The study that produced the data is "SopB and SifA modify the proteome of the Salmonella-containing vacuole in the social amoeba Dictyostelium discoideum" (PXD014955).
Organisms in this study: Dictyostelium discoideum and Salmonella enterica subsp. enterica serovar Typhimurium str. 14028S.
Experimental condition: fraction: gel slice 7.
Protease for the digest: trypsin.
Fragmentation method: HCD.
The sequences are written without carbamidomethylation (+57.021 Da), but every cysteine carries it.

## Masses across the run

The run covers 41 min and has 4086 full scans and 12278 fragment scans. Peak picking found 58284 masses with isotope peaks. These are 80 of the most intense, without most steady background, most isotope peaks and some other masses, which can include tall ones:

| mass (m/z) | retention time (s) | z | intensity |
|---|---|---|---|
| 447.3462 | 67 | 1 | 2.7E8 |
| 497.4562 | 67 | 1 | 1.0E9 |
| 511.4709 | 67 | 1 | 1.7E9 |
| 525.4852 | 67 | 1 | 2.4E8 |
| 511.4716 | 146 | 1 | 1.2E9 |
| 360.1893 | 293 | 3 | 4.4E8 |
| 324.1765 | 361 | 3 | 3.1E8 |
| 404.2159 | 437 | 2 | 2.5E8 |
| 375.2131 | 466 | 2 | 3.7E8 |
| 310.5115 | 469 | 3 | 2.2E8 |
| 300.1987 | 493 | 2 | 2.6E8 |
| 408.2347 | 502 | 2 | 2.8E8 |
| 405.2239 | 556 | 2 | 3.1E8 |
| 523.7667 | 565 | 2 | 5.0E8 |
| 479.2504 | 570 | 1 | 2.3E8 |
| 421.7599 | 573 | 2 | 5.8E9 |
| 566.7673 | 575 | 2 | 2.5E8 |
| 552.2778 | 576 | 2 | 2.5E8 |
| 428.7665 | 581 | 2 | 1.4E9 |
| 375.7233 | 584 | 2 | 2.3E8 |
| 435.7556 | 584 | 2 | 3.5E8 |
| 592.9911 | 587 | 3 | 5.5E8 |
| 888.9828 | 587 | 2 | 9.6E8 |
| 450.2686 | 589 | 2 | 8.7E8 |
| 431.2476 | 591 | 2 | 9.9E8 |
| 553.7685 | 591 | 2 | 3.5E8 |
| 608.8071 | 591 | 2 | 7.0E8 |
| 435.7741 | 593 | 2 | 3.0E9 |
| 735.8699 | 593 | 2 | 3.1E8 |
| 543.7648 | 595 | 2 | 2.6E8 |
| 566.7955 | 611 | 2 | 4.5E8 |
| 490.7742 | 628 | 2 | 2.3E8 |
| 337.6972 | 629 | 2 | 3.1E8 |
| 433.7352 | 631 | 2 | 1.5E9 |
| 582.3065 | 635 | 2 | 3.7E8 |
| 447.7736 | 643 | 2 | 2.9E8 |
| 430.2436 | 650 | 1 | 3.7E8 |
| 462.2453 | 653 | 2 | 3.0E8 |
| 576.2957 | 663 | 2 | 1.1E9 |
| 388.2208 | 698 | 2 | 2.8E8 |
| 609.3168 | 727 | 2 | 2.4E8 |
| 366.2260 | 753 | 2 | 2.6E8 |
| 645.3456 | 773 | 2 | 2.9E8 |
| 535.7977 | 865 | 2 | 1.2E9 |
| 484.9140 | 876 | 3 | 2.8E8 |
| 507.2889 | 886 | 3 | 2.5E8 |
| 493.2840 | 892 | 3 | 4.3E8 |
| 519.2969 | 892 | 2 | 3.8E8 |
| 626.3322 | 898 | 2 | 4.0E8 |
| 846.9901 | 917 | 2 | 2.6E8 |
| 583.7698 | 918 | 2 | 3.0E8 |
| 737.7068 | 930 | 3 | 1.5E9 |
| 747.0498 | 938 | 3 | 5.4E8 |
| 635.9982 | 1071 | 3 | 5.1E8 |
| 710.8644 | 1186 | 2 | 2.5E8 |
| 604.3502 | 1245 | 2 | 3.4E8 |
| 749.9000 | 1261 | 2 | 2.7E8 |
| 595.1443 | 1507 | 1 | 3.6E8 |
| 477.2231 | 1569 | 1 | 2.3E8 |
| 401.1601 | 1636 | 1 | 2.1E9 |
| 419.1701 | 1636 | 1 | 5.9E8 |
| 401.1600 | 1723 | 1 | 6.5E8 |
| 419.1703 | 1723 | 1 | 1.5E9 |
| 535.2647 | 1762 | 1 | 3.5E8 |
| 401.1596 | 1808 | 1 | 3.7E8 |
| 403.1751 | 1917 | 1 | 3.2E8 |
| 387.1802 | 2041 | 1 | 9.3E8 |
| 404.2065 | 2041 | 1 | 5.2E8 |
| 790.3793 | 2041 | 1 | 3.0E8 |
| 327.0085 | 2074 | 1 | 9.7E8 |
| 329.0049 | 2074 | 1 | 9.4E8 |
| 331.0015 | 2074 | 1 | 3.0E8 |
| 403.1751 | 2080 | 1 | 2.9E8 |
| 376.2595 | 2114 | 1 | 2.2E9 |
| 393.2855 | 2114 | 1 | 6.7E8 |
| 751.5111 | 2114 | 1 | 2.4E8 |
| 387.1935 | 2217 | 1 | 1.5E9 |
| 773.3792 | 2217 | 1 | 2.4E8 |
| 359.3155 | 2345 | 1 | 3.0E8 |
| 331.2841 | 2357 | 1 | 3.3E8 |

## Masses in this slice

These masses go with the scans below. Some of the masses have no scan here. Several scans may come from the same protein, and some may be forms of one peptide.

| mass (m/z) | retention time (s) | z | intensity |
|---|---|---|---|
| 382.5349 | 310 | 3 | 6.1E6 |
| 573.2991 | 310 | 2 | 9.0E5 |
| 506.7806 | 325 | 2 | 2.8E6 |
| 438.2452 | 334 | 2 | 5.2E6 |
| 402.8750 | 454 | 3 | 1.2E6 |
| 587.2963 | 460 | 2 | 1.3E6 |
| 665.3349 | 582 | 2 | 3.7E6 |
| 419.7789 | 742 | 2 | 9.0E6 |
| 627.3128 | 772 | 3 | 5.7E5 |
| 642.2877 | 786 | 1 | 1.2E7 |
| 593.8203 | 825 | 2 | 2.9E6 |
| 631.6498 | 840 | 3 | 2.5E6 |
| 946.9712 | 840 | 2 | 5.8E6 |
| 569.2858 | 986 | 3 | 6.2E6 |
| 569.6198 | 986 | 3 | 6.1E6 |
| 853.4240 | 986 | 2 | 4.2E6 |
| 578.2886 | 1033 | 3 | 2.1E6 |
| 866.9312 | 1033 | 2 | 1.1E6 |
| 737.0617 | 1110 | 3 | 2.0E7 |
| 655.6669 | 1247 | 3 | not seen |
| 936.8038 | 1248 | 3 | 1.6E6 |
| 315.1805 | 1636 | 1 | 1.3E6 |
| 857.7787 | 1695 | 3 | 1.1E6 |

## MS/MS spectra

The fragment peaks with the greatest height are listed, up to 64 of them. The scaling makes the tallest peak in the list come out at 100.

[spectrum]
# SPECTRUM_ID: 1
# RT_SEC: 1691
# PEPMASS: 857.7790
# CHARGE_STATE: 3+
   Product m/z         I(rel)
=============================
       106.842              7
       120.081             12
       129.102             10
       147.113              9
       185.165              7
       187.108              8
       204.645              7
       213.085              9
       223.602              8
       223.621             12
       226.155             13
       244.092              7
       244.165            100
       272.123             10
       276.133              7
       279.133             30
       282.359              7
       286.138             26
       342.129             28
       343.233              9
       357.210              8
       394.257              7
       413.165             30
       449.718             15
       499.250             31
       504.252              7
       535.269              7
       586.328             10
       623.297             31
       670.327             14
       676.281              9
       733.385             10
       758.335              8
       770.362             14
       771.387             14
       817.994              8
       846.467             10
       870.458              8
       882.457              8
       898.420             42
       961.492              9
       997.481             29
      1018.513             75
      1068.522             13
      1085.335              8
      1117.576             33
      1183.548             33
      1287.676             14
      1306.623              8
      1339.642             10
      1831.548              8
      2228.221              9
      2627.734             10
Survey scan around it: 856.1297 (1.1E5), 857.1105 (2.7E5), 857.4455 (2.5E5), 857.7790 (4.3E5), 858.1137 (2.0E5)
Assignment: DPEAPIFQVADVGLVGDLFNEVPK as its M+2 isotope
Conf.: 90%
Not ruled out: PDEAPIFQVADVGLVGDLFNEVPK as its M+2 isotope 10%
The peaks leave doubt about the order of one residue pair.
From: Electron transfer flavoprotein subunit alpha, mitochondrial (etfa, Q54FD7)
Assigned peaks under the best match: Imm-F (120.081) | y1-H2O (129.102) | y1 (147.113) | b2 (213.085) | y2-H2O (226.155) | int. NE (244.092) | y2 (244.165) | int. DVG (272.123) | int. FQ (276.133) | int. VAD (286.138) | b3 (342.129) | y3 (343.233) | b4 (413.165) | y5 (586.328) | b6 (623.297) | y6 (733.385) | b7 (770.362) | y7 (846.467) | b8 (898.420) | y8 (961.492) | b9 (997.481) | y9 (1018.513) | b10 (1068.522) | y10 (1117.576) | b11 (1183.548) | y12 (1287.676) | b13 (1339.642) | y21 (2228.221)

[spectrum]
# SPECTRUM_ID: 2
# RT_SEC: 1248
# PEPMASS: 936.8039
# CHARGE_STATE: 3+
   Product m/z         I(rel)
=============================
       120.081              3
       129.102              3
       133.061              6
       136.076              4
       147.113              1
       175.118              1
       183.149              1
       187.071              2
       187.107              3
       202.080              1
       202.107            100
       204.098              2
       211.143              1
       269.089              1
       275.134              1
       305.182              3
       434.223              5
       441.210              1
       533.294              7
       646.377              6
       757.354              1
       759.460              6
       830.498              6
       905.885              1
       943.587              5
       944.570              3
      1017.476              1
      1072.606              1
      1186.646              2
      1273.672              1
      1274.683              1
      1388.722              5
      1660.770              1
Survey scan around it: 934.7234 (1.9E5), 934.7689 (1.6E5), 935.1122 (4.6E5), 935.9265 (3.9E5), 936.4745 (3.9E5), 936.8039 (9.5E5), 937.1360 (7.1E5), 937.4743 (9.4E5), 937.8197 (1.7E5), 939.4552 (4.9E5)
Assignment: unassigned

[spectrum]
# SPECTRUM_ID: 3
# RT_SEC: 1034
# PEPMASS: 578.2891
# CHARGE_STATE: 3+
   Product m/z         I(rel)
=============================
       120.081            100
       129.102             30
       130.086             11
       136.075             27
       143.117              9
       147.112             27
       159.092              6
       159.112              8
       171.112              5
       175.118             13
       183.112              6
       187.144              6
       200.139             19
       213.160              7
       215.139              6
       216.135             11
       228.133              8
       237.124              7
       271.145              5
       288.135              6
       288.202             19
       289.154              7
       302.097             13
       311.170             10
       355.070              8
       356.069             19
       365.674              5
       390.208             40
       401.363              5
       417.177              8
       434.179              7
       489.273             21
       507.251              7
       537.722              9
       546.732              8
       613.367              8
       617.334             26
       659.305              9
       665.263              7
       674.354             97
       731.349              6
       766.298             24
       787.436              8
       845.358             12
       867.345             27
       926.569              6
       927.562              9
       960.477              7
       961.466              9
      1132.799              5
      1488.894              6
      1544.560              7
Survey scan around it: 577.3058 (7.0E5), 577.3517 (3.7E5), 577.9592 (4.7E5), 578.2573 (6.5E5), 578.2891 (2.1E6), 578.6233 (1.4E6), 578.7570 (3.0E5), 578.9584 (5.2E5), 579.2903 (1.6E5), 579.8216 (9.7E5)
Assignment: [Carbamyl]-MLEELADTLGGAVGASR
Conf.: 80%
Not ruled out: something else 20%
From: Electron transfer flavoprotein subunit alpha, mitochondrial (etfa, Q54FD7), if the peptide is right
Assigned peaks: y1 (175.118) | int. LGG (228.133) | b2 (288.135) | y4 (390.208) | b3 (417.177) | y5 (489.273) | y7 (617.334) | b5 (659.305) | y8 (674.354) | y9 (787.436) | b7 (845.358)

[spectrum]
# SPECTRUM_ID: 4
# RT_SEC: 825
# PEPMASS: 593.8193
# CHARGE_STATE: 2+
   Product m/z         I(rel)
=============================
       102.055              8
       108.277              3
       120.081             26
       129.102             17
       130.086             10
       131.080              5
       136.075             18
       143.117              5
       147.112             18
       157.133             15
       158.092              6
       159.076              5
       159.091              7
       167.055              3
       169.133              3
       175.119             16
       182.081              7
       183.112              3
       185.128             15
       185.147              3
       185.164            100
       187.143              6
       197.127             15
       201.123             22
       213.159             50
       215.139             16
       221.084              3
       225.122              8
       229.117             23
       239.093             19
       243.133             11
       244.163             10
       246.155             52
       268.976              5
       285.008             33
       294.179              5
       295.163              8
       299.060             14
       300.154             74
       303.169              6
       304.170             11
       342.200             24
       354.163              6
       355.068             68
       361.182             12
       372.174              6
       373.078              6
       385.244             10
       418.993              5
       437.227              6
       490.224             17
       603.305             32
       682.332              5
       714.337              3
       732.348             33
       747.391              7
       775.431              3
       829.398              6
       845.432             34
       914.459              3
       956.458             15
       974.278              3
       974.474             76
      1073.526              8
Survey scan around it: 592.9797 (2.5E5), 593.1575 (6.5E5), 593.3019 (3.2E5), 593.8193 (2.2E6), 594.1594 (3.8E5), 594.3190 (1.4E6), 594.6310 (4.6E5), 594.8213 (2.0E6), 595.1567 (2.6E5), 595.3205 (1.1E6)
Assignment: LVELELEDAR
Conf.: 99%
From: Myosin-2 heavy chain (mhcA, P08799)
Assigned peaks: Imm-E (102.055) | y1-NH3 (158.092) | y1 (175.119) | a2 (185.164) | int. VE-CO (201.123) | b2 (213.159) | int. EL-CO (215.139) | int. EL-H2O (225.122) | int. VE (229.117) | int. EL (243.133) | y2 (246.155) | b3 (342.200) | int. ELE-H2O (354.163) | y3 (361.182) | int. ELE (372.174) | y4 (490.224) | y5 (603.305) | y6-H2O (714.337) | y6 (732.348) | y7 (845.432) | y8-H2O (956.458) | y8 (974.474)

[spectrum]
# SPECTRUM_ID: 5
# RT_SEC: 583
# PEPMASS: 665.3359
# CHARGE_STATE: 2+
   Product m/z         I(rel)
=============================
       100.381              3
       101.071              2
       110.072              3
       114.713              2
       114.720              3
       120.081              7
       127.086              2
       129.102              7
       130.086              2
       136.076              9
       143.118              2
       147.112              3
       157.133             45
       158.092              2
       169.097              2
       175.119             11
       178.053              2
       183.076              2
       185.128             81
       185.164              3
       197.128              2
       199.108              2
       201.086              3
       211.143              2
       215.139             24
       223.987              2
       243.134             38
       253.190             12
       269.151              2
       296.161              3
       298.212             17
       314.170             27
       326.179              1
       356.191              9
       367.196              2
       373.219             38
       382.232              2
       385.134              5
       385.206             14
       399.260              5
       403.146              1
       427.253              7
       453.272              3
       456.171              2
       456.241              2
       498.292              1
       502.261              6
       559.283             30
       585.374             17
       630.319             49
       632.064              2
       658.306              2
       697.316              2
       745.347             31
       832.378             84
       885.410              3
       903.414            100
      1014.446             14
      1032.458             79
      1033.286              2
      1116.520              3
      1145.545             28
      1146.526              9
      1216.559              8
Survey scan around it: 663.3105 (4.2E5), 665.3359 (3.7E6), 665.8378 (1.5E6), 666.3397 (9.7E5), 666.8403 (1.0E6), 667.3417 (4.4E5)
Assignment: LAIEASDAGEPTR
Conf.: 99%
From: PH domain-containing protein DDB_G0274775 (DDB_G0274775, Q86IV4)
Assigned peaks: a2 (157.133) | y1-NH3 (158.092) | y1 (175.119) | int. EA-H2O (183.076) | b2 (185.128) | int. PT (199.108) | int. EA (201.086) | int. IE-CO (215.139) | int. IE (243.134) | int. AIE-H2O (296.161) | b3 (298.212) | int. AIE (314.170) | y3-NH3 (356.191) | y3 (373.219) | int. AIEA (385.206) | a4 (399.260) | int. EASD (403.146) | b4 (427.253) | b5 (498.292) | y4 (502.261) | y5 (559.283) | y6 (630.319) | y7 (745.347) | y8 (832.378) | y9-H2O (885.410) | y9 (903.414) | y10-H2O (1014.446) | y10 (1032.458) | y11 (1145.545)

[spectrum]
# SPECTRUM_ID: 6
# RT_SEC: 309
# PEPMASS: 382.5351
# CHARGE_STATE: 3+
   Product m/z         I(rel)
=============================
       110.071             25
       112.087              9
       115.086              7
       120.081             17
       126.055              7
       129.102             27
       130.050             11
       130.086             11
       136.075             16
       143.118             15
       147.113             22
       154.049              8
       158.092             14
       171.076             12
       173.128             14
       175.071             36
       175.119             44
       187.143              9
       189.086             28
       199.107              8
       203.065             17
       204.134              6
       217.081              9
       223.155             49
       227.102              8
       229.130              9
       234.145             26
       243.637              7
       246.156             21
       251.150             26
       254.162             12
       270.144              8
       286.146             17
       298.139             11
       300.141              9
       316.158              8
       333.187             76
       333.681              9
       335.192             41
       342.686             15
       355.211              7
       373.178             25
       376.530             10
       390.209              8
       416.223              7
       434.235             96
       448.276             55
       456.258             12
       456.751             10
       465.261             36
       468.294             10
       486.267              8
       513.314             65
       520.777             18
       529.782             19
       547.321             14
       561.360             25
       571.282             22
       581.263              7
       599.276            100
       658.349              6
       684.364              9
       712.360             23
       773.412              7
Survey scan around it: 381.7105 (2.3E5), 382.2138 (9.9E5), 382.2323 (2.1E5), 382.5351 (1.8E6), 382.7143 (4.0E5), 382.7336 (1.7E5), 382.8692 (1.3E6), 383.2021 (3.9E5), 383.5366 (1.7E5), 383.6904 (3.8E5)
Assignment: SERPELTSAR
Conf.: 99%
From: Electron transfer flavoprotein subunit alpha, mitochondrial (etfa, Q54FD7)
Assigned peaks: Imm-R-NH3 (112.087) | y1-NH3 (158.092) | y1 (175.119) | a2 (189.086) | int. PE-CO (199.107) | b2 (217.081) | int. PE (227.102) | y2-NH3 (229.130) | y2 (246.156) | int. RP (254.162) | b5 2+ (300.141) | y3-NH3 (316.158) | y3 (333.187) | b3 (373.178) | prec-H2O 3+ (376.530) | y4-H2O (416.223) | y4 (434.235) | y8-H2O 2+ (456.258) | y8-NH3 2+ (456.751) | y8 2+ (465.261) | y9-H2O 2+ (520.777) | y9 2+ (529.782) | y5 (547.321) | a5 (571.282) | b5-H2O (581.263) | b5 (599.276) | y6-H2O (658.349) | a6 (684.364) | b6 (712.360) | y7 (773.412)

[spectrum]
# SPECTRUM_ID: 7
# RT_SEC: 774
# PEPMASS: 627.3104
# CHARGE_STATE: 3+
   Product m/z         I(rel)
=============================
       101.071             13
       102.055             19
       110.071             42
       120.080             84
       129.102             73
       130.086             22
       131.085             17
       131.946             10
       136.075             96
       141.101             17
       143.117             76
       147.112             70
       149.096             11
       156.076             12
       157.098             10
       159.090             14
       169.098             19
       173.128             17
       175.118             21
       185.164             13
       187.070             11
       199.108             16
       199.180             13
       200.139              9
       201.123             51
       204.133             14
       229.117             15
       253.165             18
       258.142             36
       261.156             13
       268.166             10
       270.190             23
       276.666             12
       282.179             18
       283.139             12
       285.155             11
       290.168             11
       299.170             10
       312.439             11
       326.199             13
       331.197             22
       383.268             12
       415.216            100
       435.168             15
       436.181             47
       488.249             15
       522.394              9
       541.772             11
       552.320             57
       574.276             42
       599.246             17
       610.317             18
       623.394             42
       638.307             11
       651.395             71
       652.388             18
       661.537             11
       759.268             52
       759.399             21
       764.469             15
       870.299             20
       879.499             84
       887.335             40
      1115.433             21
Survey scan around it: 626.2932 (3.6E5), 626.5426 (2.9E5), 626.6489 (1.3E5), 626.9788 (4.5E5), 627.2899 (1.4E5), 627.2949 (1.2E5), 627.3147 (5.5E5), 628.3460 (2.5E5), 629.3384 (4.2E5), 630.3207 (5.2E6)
Assignment: LRPGQVIDIQCYCEK as its M+1 isotope
Conf.: 99%
From: DNA-directed RNA polymerases I and III subunit rpac1 (polr1c, Q54SN4)
Assigned peaks: Imm-Q (101.071) | Imm-E (102.055) | y1-H2O (129.102) | y1-NH3 (130.086) | Imm-Y (136.075) | y1 (147.112) | b3-H2O 2+ (175.118) | int. ID-CO (201.123) | int. ID (229.117) | b2-NH3 (253.165) | y2-H2O (258.142) | b2 (270.190) | b5 2+ (276.666) | int. PGQ (283.139) | int. GQV (285.155) | b6 2+ (326.199) | y6-H2O 2+ (435.168) | y3 (436.181) | b5 (552.320) | y4 (599.246) | int. PGQVID (610.317) | a6 (623.394) | b6 (651.395) | y5 (759.268) | b7 (764.469) | y6-NH3 (870.299) | b8 (879.499) | y6 (887.335) | y8 (1115.433)

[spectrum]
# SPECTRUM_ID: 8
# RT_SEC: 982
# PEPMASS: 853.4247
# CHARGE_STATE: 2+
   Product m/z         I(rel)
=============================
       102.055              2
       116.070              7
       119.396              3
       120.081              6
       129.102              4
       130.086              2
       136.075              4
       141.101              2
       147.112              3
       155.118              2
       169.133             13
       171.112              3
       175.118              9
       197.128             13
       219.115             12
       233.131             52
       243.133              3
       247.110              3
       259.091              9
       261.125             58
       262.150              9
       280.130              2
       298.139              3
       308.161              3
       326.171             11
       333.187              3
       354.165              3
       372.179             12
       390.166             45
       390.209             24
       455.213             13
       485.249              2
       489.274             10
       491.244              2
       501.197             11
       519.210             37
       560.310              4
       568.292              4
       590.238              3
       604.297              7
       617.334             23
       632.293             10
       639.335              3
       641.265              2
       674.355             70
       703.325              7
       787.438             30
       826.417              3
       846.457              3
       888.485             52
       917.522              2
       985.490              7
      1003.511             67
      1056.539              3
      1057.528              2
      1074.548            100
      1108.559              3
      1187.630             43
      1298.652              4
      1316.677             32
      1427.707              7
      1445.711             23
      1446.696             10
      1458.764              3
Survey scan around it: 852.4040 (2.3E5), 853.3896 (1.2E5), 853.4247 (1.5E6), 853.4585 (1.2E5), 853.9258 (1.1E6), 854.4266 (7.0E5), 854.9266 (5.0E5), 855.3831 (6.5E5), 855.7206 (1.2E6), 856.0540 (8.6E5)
Assignment: M[Oxidation]LEELADTLGGAVGASR
Conf.: 99%
From: Electron transfer flavoprotein subunit alpha, mitochondrial (etfa, Q54FD7)
Assigned peaks: Imm-E (102.055) | int. LG (171.112) | y1 (175.118) | b2-CH4SO (197.128) | a2 (233.131) | int. LE (243.133) | int. EE (259.091) | b2 (261.125) | y2 (262.150) | b3-CH4SO (326.171) | y3 (333.187) | b3 (390.166) | y4 (390.209) | b4-CH4SO (455.213) | y5 (489.274) | b4-H2O (501.197) | b4 (519.210) | y6 (560.310) | b5-CH4SO (568.292) | a5 (604.297) | y7 (617.334) | b5 (632.293) | b6-CH4SO (639.335) | y8 (674.355) | b6 (703.325) | y9 (787.438) | y10 (888.485) | y11-H2O (985.490) | y11 (1003.511) | y12-H2O (1056.539) | y12-NH3 (1057.528) | y12 (1074.548) | y13 (1187.630) | y14-H2O (1298.652) | y14 (1316.677) | y15-H2O (1427.707) | y15 (1445.711)

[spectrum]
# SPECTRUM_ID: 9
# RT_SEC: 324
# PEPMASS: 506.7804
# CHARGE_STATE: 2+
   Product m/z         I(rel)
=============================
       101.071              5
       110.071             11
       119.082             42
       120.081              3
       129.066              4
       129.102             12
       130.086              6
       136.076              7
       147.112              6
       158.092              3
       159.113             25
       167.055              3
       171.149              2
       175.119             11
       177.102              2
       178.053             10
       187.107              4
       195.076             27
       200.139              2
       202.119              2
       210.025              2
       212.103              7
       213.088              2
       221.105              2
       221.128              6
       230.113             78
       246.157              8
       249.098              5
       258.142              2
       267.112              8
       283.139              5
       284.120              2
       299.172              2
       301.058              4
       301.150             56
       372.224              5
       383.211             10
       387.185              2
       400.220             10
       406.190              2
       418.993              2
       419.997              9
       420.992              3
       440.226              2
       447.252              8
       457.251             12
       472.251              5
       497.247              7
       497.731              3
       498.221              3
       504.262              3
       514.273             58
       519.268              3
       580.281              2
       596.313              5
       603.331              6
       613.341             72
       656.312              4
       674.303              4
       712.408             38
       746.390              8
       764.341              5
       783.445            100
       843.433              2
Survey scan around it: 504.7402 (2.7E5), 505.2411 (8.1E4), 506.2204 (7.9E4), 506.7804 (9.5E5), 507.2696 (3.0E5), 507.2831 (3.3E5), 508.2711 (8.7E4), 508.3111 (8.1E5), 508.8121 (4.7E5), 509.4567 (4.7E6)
Assignment: TQAVVGPNAR
Conf.: 99%
From: Small ribosomal subunit protein uS3 (rps3, P90526)
Assigned peaks: Imm-Q (101.071) | y1-NH3 (158.092) | y1 (175.119) | a2 (202.119) | b2-H2O (212.103) | b2-NH3 (213.088) | b2 (230.113) | y2 (246.157) | b3-H2O (283.139) | b3-NH3 (284.120) | int. QAV (299.172) | b3 (301.150) | a4 (372.224) | b4 (400.220) | y4-NH3 (440.226) | y4 (457.251) | y5-NH3 (497.247) | y5 (514.273) | y6-NH3 (596.313) | y6 (613.341) | y7 (712.408) | y8 (783.445)

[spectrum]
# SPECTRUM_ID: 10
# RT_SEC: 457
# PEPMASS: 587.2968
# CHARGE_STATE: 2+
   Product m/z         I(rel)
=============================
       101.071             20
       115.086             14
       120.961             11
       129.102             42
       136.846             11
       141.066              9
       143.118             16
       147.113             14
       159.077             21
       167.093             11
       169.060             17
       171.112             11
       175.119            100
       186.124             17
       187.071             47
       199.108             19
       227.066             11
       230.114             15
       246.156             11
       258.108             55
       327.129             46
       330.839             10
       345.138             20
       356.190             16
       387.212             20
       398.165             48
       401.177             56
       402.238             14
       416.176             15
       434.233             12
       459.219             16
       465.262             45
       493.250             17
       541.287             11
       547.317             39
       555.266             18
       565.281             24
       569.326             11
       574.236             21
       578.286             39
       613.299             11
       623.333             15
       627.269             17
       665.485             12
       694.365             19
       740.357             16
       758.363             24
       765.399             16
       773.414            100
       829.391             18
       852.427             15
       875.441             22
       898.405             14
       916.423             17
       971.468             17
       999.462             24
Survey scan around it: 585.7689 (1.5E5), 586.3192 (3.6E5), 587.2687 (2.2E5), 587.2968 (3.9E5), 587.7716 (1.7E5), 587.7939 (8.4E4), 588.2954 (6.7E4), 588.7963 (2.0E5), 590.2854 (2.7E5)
Relative to scan 6, this peptide measures about 28.00 Da heavier. Recurring here: that scan's y1, y2, y4, y5, y7 and y8 2+. Shifted by that mass: that scan's b3 to 401.177, b5 to 627.269, b6 to 740.357.
Assignment: [Formyl]-SERPELTSAR
Conf.: 75%
Not ruled out: S[Formyl]ERPELTSAR 10%
Too few site-determining ions to place the modification firmly.
From: Electron transfer flavoprotein subunit alpha, mitochondrial (etfa, Q54FD7)
Assigned peaks under the best match: y1 (175.119) | b2-H2O (227.066) | y2 (246.156) | y7 2+ (387.212) | b3 (401.177) | y4 (434.233) | y8 2+ (465.262) | y5 (547.317) | prec-H2O 2+ (578.286) | b5 (627.269) | b6 (740.357) | y7 (773.414) | b9 (999.462)

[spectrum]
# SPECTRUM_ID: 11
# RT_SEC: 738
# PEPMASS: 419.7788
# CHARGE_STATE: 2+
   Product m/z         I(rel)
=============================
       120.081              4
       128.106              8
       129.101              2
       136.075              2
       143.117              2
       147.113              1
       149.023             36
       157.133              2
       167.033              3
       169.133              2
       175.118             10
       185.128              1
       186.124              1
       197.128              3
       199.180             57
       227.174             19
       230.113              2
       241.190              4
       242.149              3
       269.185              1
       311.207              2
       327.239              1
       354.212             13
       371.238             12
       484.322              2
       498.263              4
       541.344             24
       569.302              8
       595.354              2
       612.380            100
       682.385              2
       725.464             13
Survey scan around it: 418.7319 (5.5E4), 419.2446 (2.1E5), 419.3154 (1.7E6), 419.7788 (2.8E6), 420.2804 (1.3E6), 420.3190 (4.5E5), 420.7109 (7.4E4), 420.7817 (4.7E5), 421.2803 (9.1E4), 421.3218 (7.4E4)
Assignment: LLAGLPVR
Conf.: 99%
From: Small ribosomal subunit protein uS3 (rps3, P90526)
Assigned peaks: int. LA-CO (157.133) | int. PV-CO (169.133) | y1 (175.118) | int. LA (185.128) | int. PV (197.128) | a2 (199.180) | b2 (227.174) | int. LAG (242.149) | y3-NH3 (354.212) | y3 (371.238) | y4 (484.322) | y5 (541.344) | y6-NH3 (595.354) | y6 (612.380) | y7 (725.464)

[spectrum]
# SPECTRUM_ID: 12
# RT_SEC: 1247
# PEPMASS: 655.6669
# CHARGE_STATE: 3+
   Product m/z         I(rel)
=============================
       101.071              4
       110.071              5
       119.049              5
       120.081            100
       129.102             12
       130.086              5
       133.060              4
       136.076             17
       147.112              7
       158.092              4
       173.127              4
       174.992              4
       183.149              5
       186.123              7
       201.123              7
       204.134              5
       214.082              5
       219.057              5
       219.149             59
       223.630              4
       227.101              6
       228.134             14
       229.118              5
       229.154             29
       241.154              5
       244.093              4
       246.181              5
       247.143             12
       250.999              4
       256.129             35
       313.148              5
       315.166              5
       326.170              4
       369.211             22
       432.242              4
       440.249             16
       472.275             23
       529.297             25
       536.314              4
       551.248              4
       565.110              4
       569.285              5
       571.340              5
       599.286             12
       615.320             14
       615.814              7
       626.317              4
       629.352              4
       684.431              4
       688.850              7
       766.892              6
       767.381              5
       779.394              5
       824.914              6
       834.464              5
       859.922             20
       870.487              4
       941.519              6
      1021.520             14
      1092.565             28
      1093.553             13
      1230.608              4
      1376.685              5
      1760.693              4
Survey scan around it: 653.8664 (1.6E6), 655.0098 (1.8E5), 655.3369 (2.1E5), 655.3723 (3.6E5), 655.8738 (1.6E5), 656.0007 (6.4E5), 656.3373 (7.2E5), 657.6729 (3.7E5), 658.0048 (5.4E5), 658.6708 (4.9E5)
Assignment: FVADGVFHAELNELFTR
Conf.: 95%
From: Small ribosomal subunit protein uS3 (rps3, P90526)
Assigned peaks: Imm-H (110.071) | Imm-F (120.081) | y1-NH3 (158.092) | a2 (219.149) | int. LN (228.134) | int. NE (244.093) | b2 (247.143) | y4 (536.314) | y10 2+ (615.320) | y11 2+ (688.850) | y13 2+ (766.892) | y6 (779.394) | y15 2+ (859.922) | y8 (1021.520) | y9 (1092.565) | y11 (1376.685)

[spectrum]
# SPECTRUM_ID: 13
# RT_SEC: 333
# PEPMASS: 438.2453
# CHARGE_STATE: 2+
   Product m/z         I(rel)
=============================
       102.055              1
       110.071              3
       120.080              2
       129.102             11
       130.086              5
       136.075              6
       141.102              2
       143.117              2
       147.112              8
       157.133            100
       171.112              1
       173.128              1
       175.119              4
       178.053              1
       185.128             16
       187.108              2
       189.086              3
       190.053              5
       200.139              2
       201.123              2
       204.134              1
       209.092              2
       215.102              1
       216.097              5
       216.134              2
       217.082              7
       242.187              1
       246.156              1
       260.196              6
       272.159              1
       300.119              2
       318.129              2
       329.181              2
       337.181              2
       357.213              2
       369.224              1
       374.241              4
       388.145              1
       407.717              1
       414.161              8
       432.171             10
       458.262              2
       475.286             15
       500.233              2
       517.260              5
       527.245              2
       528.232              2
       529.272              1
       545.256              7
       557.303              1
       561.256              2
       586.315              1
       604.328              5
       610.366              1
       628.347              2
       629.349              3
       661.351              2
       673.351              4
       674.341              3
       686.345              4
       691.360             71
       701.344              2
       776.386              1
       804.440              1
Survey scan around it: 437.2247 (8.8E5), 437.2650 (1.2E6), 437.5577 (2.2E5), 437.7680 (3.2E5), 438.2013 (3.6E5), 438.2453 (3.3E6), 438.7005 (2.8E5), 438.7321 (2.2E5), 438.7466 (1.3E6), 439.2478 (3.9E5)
Assignment: AISETNIK
Conf.: 99%
From: Electron transfer flavoprotein subunit alpha, mitochondrial (etfa, Q54FD7)
Assigned peaks: Imm-E (102.055) | y1-H2O (129.102) | y1-NH3 (130.086) | y1 (147.112) | a2 (157.133) | int. IS-CO (173.128) | b2 (185.128) | int. SE-CO (189.086) | int. IS (201.123) | int. TN (216.097) | int. SE (217.082) | y2-H2O (242.187) | y2 (260.196) | b3 (272.159) | int. SET-H2O (300.119) | int. SET (318.129) | int. TNI (329.181) | y6-H2O 2+ (337.181) | y3-NH3 (357.213) | y3 (374.241) | int. SETN (432.171) | y4-NH3 (458.262) | y4 (475.286) | y5-H2O (586.315) | y5 (604.328) | y6-H2O (673.351) | y6 (691.360) | y7 (804.440)

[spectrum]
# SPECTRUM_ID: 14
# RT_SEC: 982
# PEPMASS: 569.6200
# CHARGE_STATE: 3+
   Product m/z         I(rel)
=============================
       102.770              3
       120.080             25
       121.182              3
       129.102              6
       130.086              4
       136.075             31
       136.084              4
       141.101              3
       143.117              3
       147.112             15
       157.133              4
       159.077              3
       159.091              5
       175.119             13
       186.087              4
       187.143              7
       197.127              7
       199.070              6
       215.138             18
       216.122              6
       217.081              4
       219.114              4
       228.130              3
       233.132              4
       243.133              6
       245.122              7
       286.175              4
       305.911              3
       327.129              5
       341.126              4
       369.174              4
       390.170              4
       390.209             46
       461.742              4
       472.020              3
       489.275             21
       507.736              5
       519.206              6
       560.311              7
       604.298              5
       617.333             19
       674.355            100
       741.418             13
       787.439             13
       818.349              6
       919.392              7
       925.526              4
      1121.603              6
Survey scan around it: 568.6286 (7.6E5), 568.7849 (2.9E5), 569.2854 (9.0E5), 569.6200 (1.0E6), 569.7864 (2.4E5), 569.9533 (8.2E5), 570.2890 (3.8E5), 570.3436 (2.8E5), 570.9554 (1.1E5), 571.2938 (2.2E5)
Assignment: M[Oxidation]LEELADTLGGAVGASR as its M+1 isotope
Conf.: 99%
From: Electron transfer flavoprotein subunit alpha, mitochondrial (etfa, Q54FD7)
Assigned peaks: int. AS (159.077) | y1 (175.119) | int. GGA (186.087) | int. TL-CO (187.143) | b2-CH4SO (197.127) | int. DT-H2O (199.070) | int. TL (215.138) | int. DT (217.081) | a2 (233.132) | int. LE (243.133) | y2-NH3 (245.122) | b3 (390.170) | y4 (390.209) | y5 (489.275) | b4 (519.206) | y6 (560.311) | y7 (617.333) | y8 (674.355) | y9 (787.439) | b7 (818.349) | b8 (919.392)

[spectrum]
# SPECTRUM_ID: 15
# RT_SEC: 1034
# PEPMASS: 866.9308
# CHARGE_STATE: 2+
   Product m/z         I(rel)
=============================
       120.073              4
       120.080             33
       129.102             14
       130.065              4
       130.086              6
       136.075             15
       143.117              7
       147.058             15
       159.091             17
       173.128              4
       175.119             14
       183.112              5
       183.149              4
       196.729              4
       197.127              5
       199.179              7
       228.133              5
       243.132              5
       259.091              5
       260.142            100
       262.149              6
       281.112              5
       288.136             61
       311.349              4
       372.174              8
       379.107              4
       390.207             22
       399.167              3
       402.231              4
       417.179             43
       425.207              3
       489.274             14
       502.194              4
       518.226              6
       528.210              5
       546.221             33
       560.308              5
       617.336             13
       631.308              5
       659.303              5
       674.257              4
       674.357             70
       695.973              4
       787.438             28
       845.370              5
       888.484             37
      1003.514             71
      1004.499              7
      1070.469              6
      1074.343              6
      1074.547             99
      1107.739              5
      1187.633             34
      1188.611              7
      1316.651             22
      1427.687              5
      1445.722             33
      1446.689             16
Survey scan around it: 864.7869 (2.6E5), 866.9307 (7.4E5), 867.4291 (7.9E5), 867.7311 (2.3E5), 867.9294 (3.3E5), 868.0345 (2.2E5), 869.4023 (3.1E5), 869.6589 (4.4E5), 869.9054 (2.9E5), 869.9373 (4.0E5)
Against scan 8, the neutral mass is about 27.01 Da heavier. The peaks in common include scan 8's y7, y8, y9, y10, y11, y12, y13 and y15. Moved by the same mass: that scan's b2 to 288.136, b3 to 417.179, b4 to 546.221, b5 to 659.303.
Assignment: [Carbamyl]-MLEELADTLGGAVGASR
Conf.: 65%
Not ruled out: something else 35%
From: Electron transfer flavoprotein subunit alpha, mitochondrial (etfa, Q54FD7), if the peptide is right
Assigned peaks: a1 (147.058) | y1 (175.119) | int. LGG (228.133) | int. LE (243.132) | int. EE (259.091) | a2 (260.142) | y2 (262.149) | b2 (288.136) | int. LEE (372.174) | y4 (390.207) | b3-H2O (399.167) | b3 (417.179) | y5 (489.274) | a4 (518.226) | b4-H2O (528.210) | b4 (546.221) | y6 (560.308) | y7 (617.336) | a5 (631.308) | b5 (659.303) | y8 (674.357) | y9 (787.438) | b7 (845.370) | y10 (888.484) | y11 (1003.514) | y12 (1074.547) | y13 (1187.633) | y15-H2O (1427.687) | y15 (1445.722)

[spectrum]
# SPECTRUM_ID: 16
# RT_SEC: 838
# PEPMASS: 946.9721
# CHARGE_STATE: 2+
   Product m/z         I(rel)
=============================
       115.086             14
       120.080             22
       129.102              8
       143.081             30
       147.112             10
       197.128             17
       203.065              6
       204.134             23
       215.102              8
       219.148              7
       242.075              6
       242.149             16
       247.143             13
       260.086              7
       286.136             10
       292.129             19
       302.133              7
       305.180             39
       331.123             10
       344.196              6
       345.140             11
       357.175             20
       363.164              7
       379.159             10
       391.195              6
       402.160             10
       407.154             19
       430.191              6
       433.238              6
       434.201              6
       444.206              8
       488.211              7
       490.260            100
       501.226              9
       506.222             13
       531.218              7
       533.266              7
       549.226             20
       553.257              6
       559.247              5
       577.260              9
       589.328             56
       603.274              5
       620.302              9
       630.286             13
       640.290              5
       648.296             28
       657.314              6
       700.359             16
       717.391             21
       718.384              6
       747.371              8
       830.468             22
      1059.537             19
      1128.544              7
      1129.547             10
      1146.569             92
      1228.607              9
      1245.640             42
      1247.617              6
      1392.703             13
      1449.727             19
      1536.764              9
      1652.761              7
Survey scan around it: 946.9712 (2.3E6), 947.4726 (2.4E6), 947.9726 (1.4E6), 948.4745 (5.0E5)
Assignment: AAVDSGFVSNDLQVGQTGK
Conf.: 99%
From: Electron transfer flavoprotein subunit alpha, mitochondrial (etfa, Q54FD7)
Assigned peaks: a2 (115.086) | Imm-F (120.080) | y1-H2O (129.102) | b2 (143.081) | y1 (147.112) | int. DS (203.065) | y2 (204.134) | int. VD (215.102) | int. FV-CO (219.148) | int. DSG-H2O (242.075) | b3 (242.149) | int. FV (247.143) | int. DSG (260.086) | int. AVD (286.136) | int. SGF (292.129) | int. VDS (302.133) | y3 (305.180) | b4 (357.175) | int. SGFV (391.195) | int. DSGF (407.154) | int. SNDL (430.191) | y4 (433.238) | b5 (444.206) | y5 (490.260) | b6 (501.226) | y6 (589.328) | a7 (620.302) | b7-H2O (630.286) | b7 (648.296) | y7-NH3 (700.359) | y7 (717.391) | b8 (747.371) | y8 (830.468) | y10 (1059.537) | y11-NH3 (1129.547) | y11 (1146.569) | y12-NH3 (1228.607) | y12 (1245.640) | y13 (1392.703) | y14 (1449.727) | y15 (1536.764)

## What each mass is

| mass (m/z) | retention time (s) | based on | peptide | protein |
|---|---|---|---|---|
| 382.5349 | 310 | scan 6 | SERPELTSAR | etfa |
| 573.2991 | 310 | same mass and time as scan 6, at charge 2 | SERPELTSAR | etfa |
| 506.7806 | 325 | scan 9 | TQAVVGPNAR | rps3 |
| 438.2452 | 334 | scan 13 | AISETNIK | etfa |
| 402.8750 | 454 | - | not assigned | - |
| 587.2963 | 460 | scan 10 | [Formyl]-SERPELTSAR (site uncertain) | etfa |
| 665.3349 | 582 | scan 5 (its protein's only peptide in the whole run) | LAIEASDAGEPTR | DDB_G0274775 (rests on one peptide) |
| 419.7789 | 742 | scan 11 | LLAGLPVR | rps3 |
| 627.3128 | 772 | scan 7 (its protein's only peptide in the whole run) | LRPGQVIDIQCYCEK as its M+1 isotope | polr1c (rests on one peptide) |
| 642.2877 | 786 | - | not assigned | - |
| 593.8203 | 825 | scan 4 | LVELELEDAR | mhcA |
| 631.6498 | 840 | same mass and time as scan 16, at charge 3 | AAVDSGFVSNDLQVGQTGK | etfa |
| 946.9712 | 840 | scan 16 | AAVDSGFVSNDLQVGQTGK | etfa |
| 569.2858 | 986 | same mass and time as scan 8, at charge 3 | M[Oxidation]LEELADTLGGAVGASR | etfa |
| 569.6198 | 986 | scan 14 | M[Oxidation]LEELADTLGGAVGASR as its M+1 isotope | etfa |
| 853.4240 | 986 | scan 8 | M[Oxidation]LEELADTLGGAVGASR | etfa |
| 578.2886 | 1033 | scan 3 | [Carbamyl]-MLEELADTLGGAVGASR (uncertain) | etfa, if the peptide is right |
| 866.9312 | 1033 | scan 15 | [Carbamyl]-MLEELADTLGGAVGASR (uncertain) | etfa, if the peptide is right |
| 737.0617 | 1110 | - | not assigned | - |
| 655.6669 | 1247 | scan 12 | FVADGVFHAELNELFTR | rps3 |
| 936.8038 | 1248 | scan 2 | not assigned | - |
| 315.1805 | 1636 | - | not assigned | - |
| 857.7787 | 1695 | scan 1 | DPEAPIFQVADVGLVGDLFNEVPK as its M+2 isotope | etfa |

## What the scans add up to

- Scans 1, 6, 8, 10, 13, 14 and 16: 5 peptides of Electron transfer flavoprotein subunit alpha, mitochondrial (etfa, Q54FD7). These scans cover residues 212-219, 228-237, 254-289 and 323-346 of its 355 residues. Scans 3 and 15 may belong here too.
- Scans 9, 11 and 12: 3 peptides of Small ribosomal subunit protein uS3 (rps3, P90526). These scans cover residues 13-29, 58-67 and 112-119 of its 218 residues.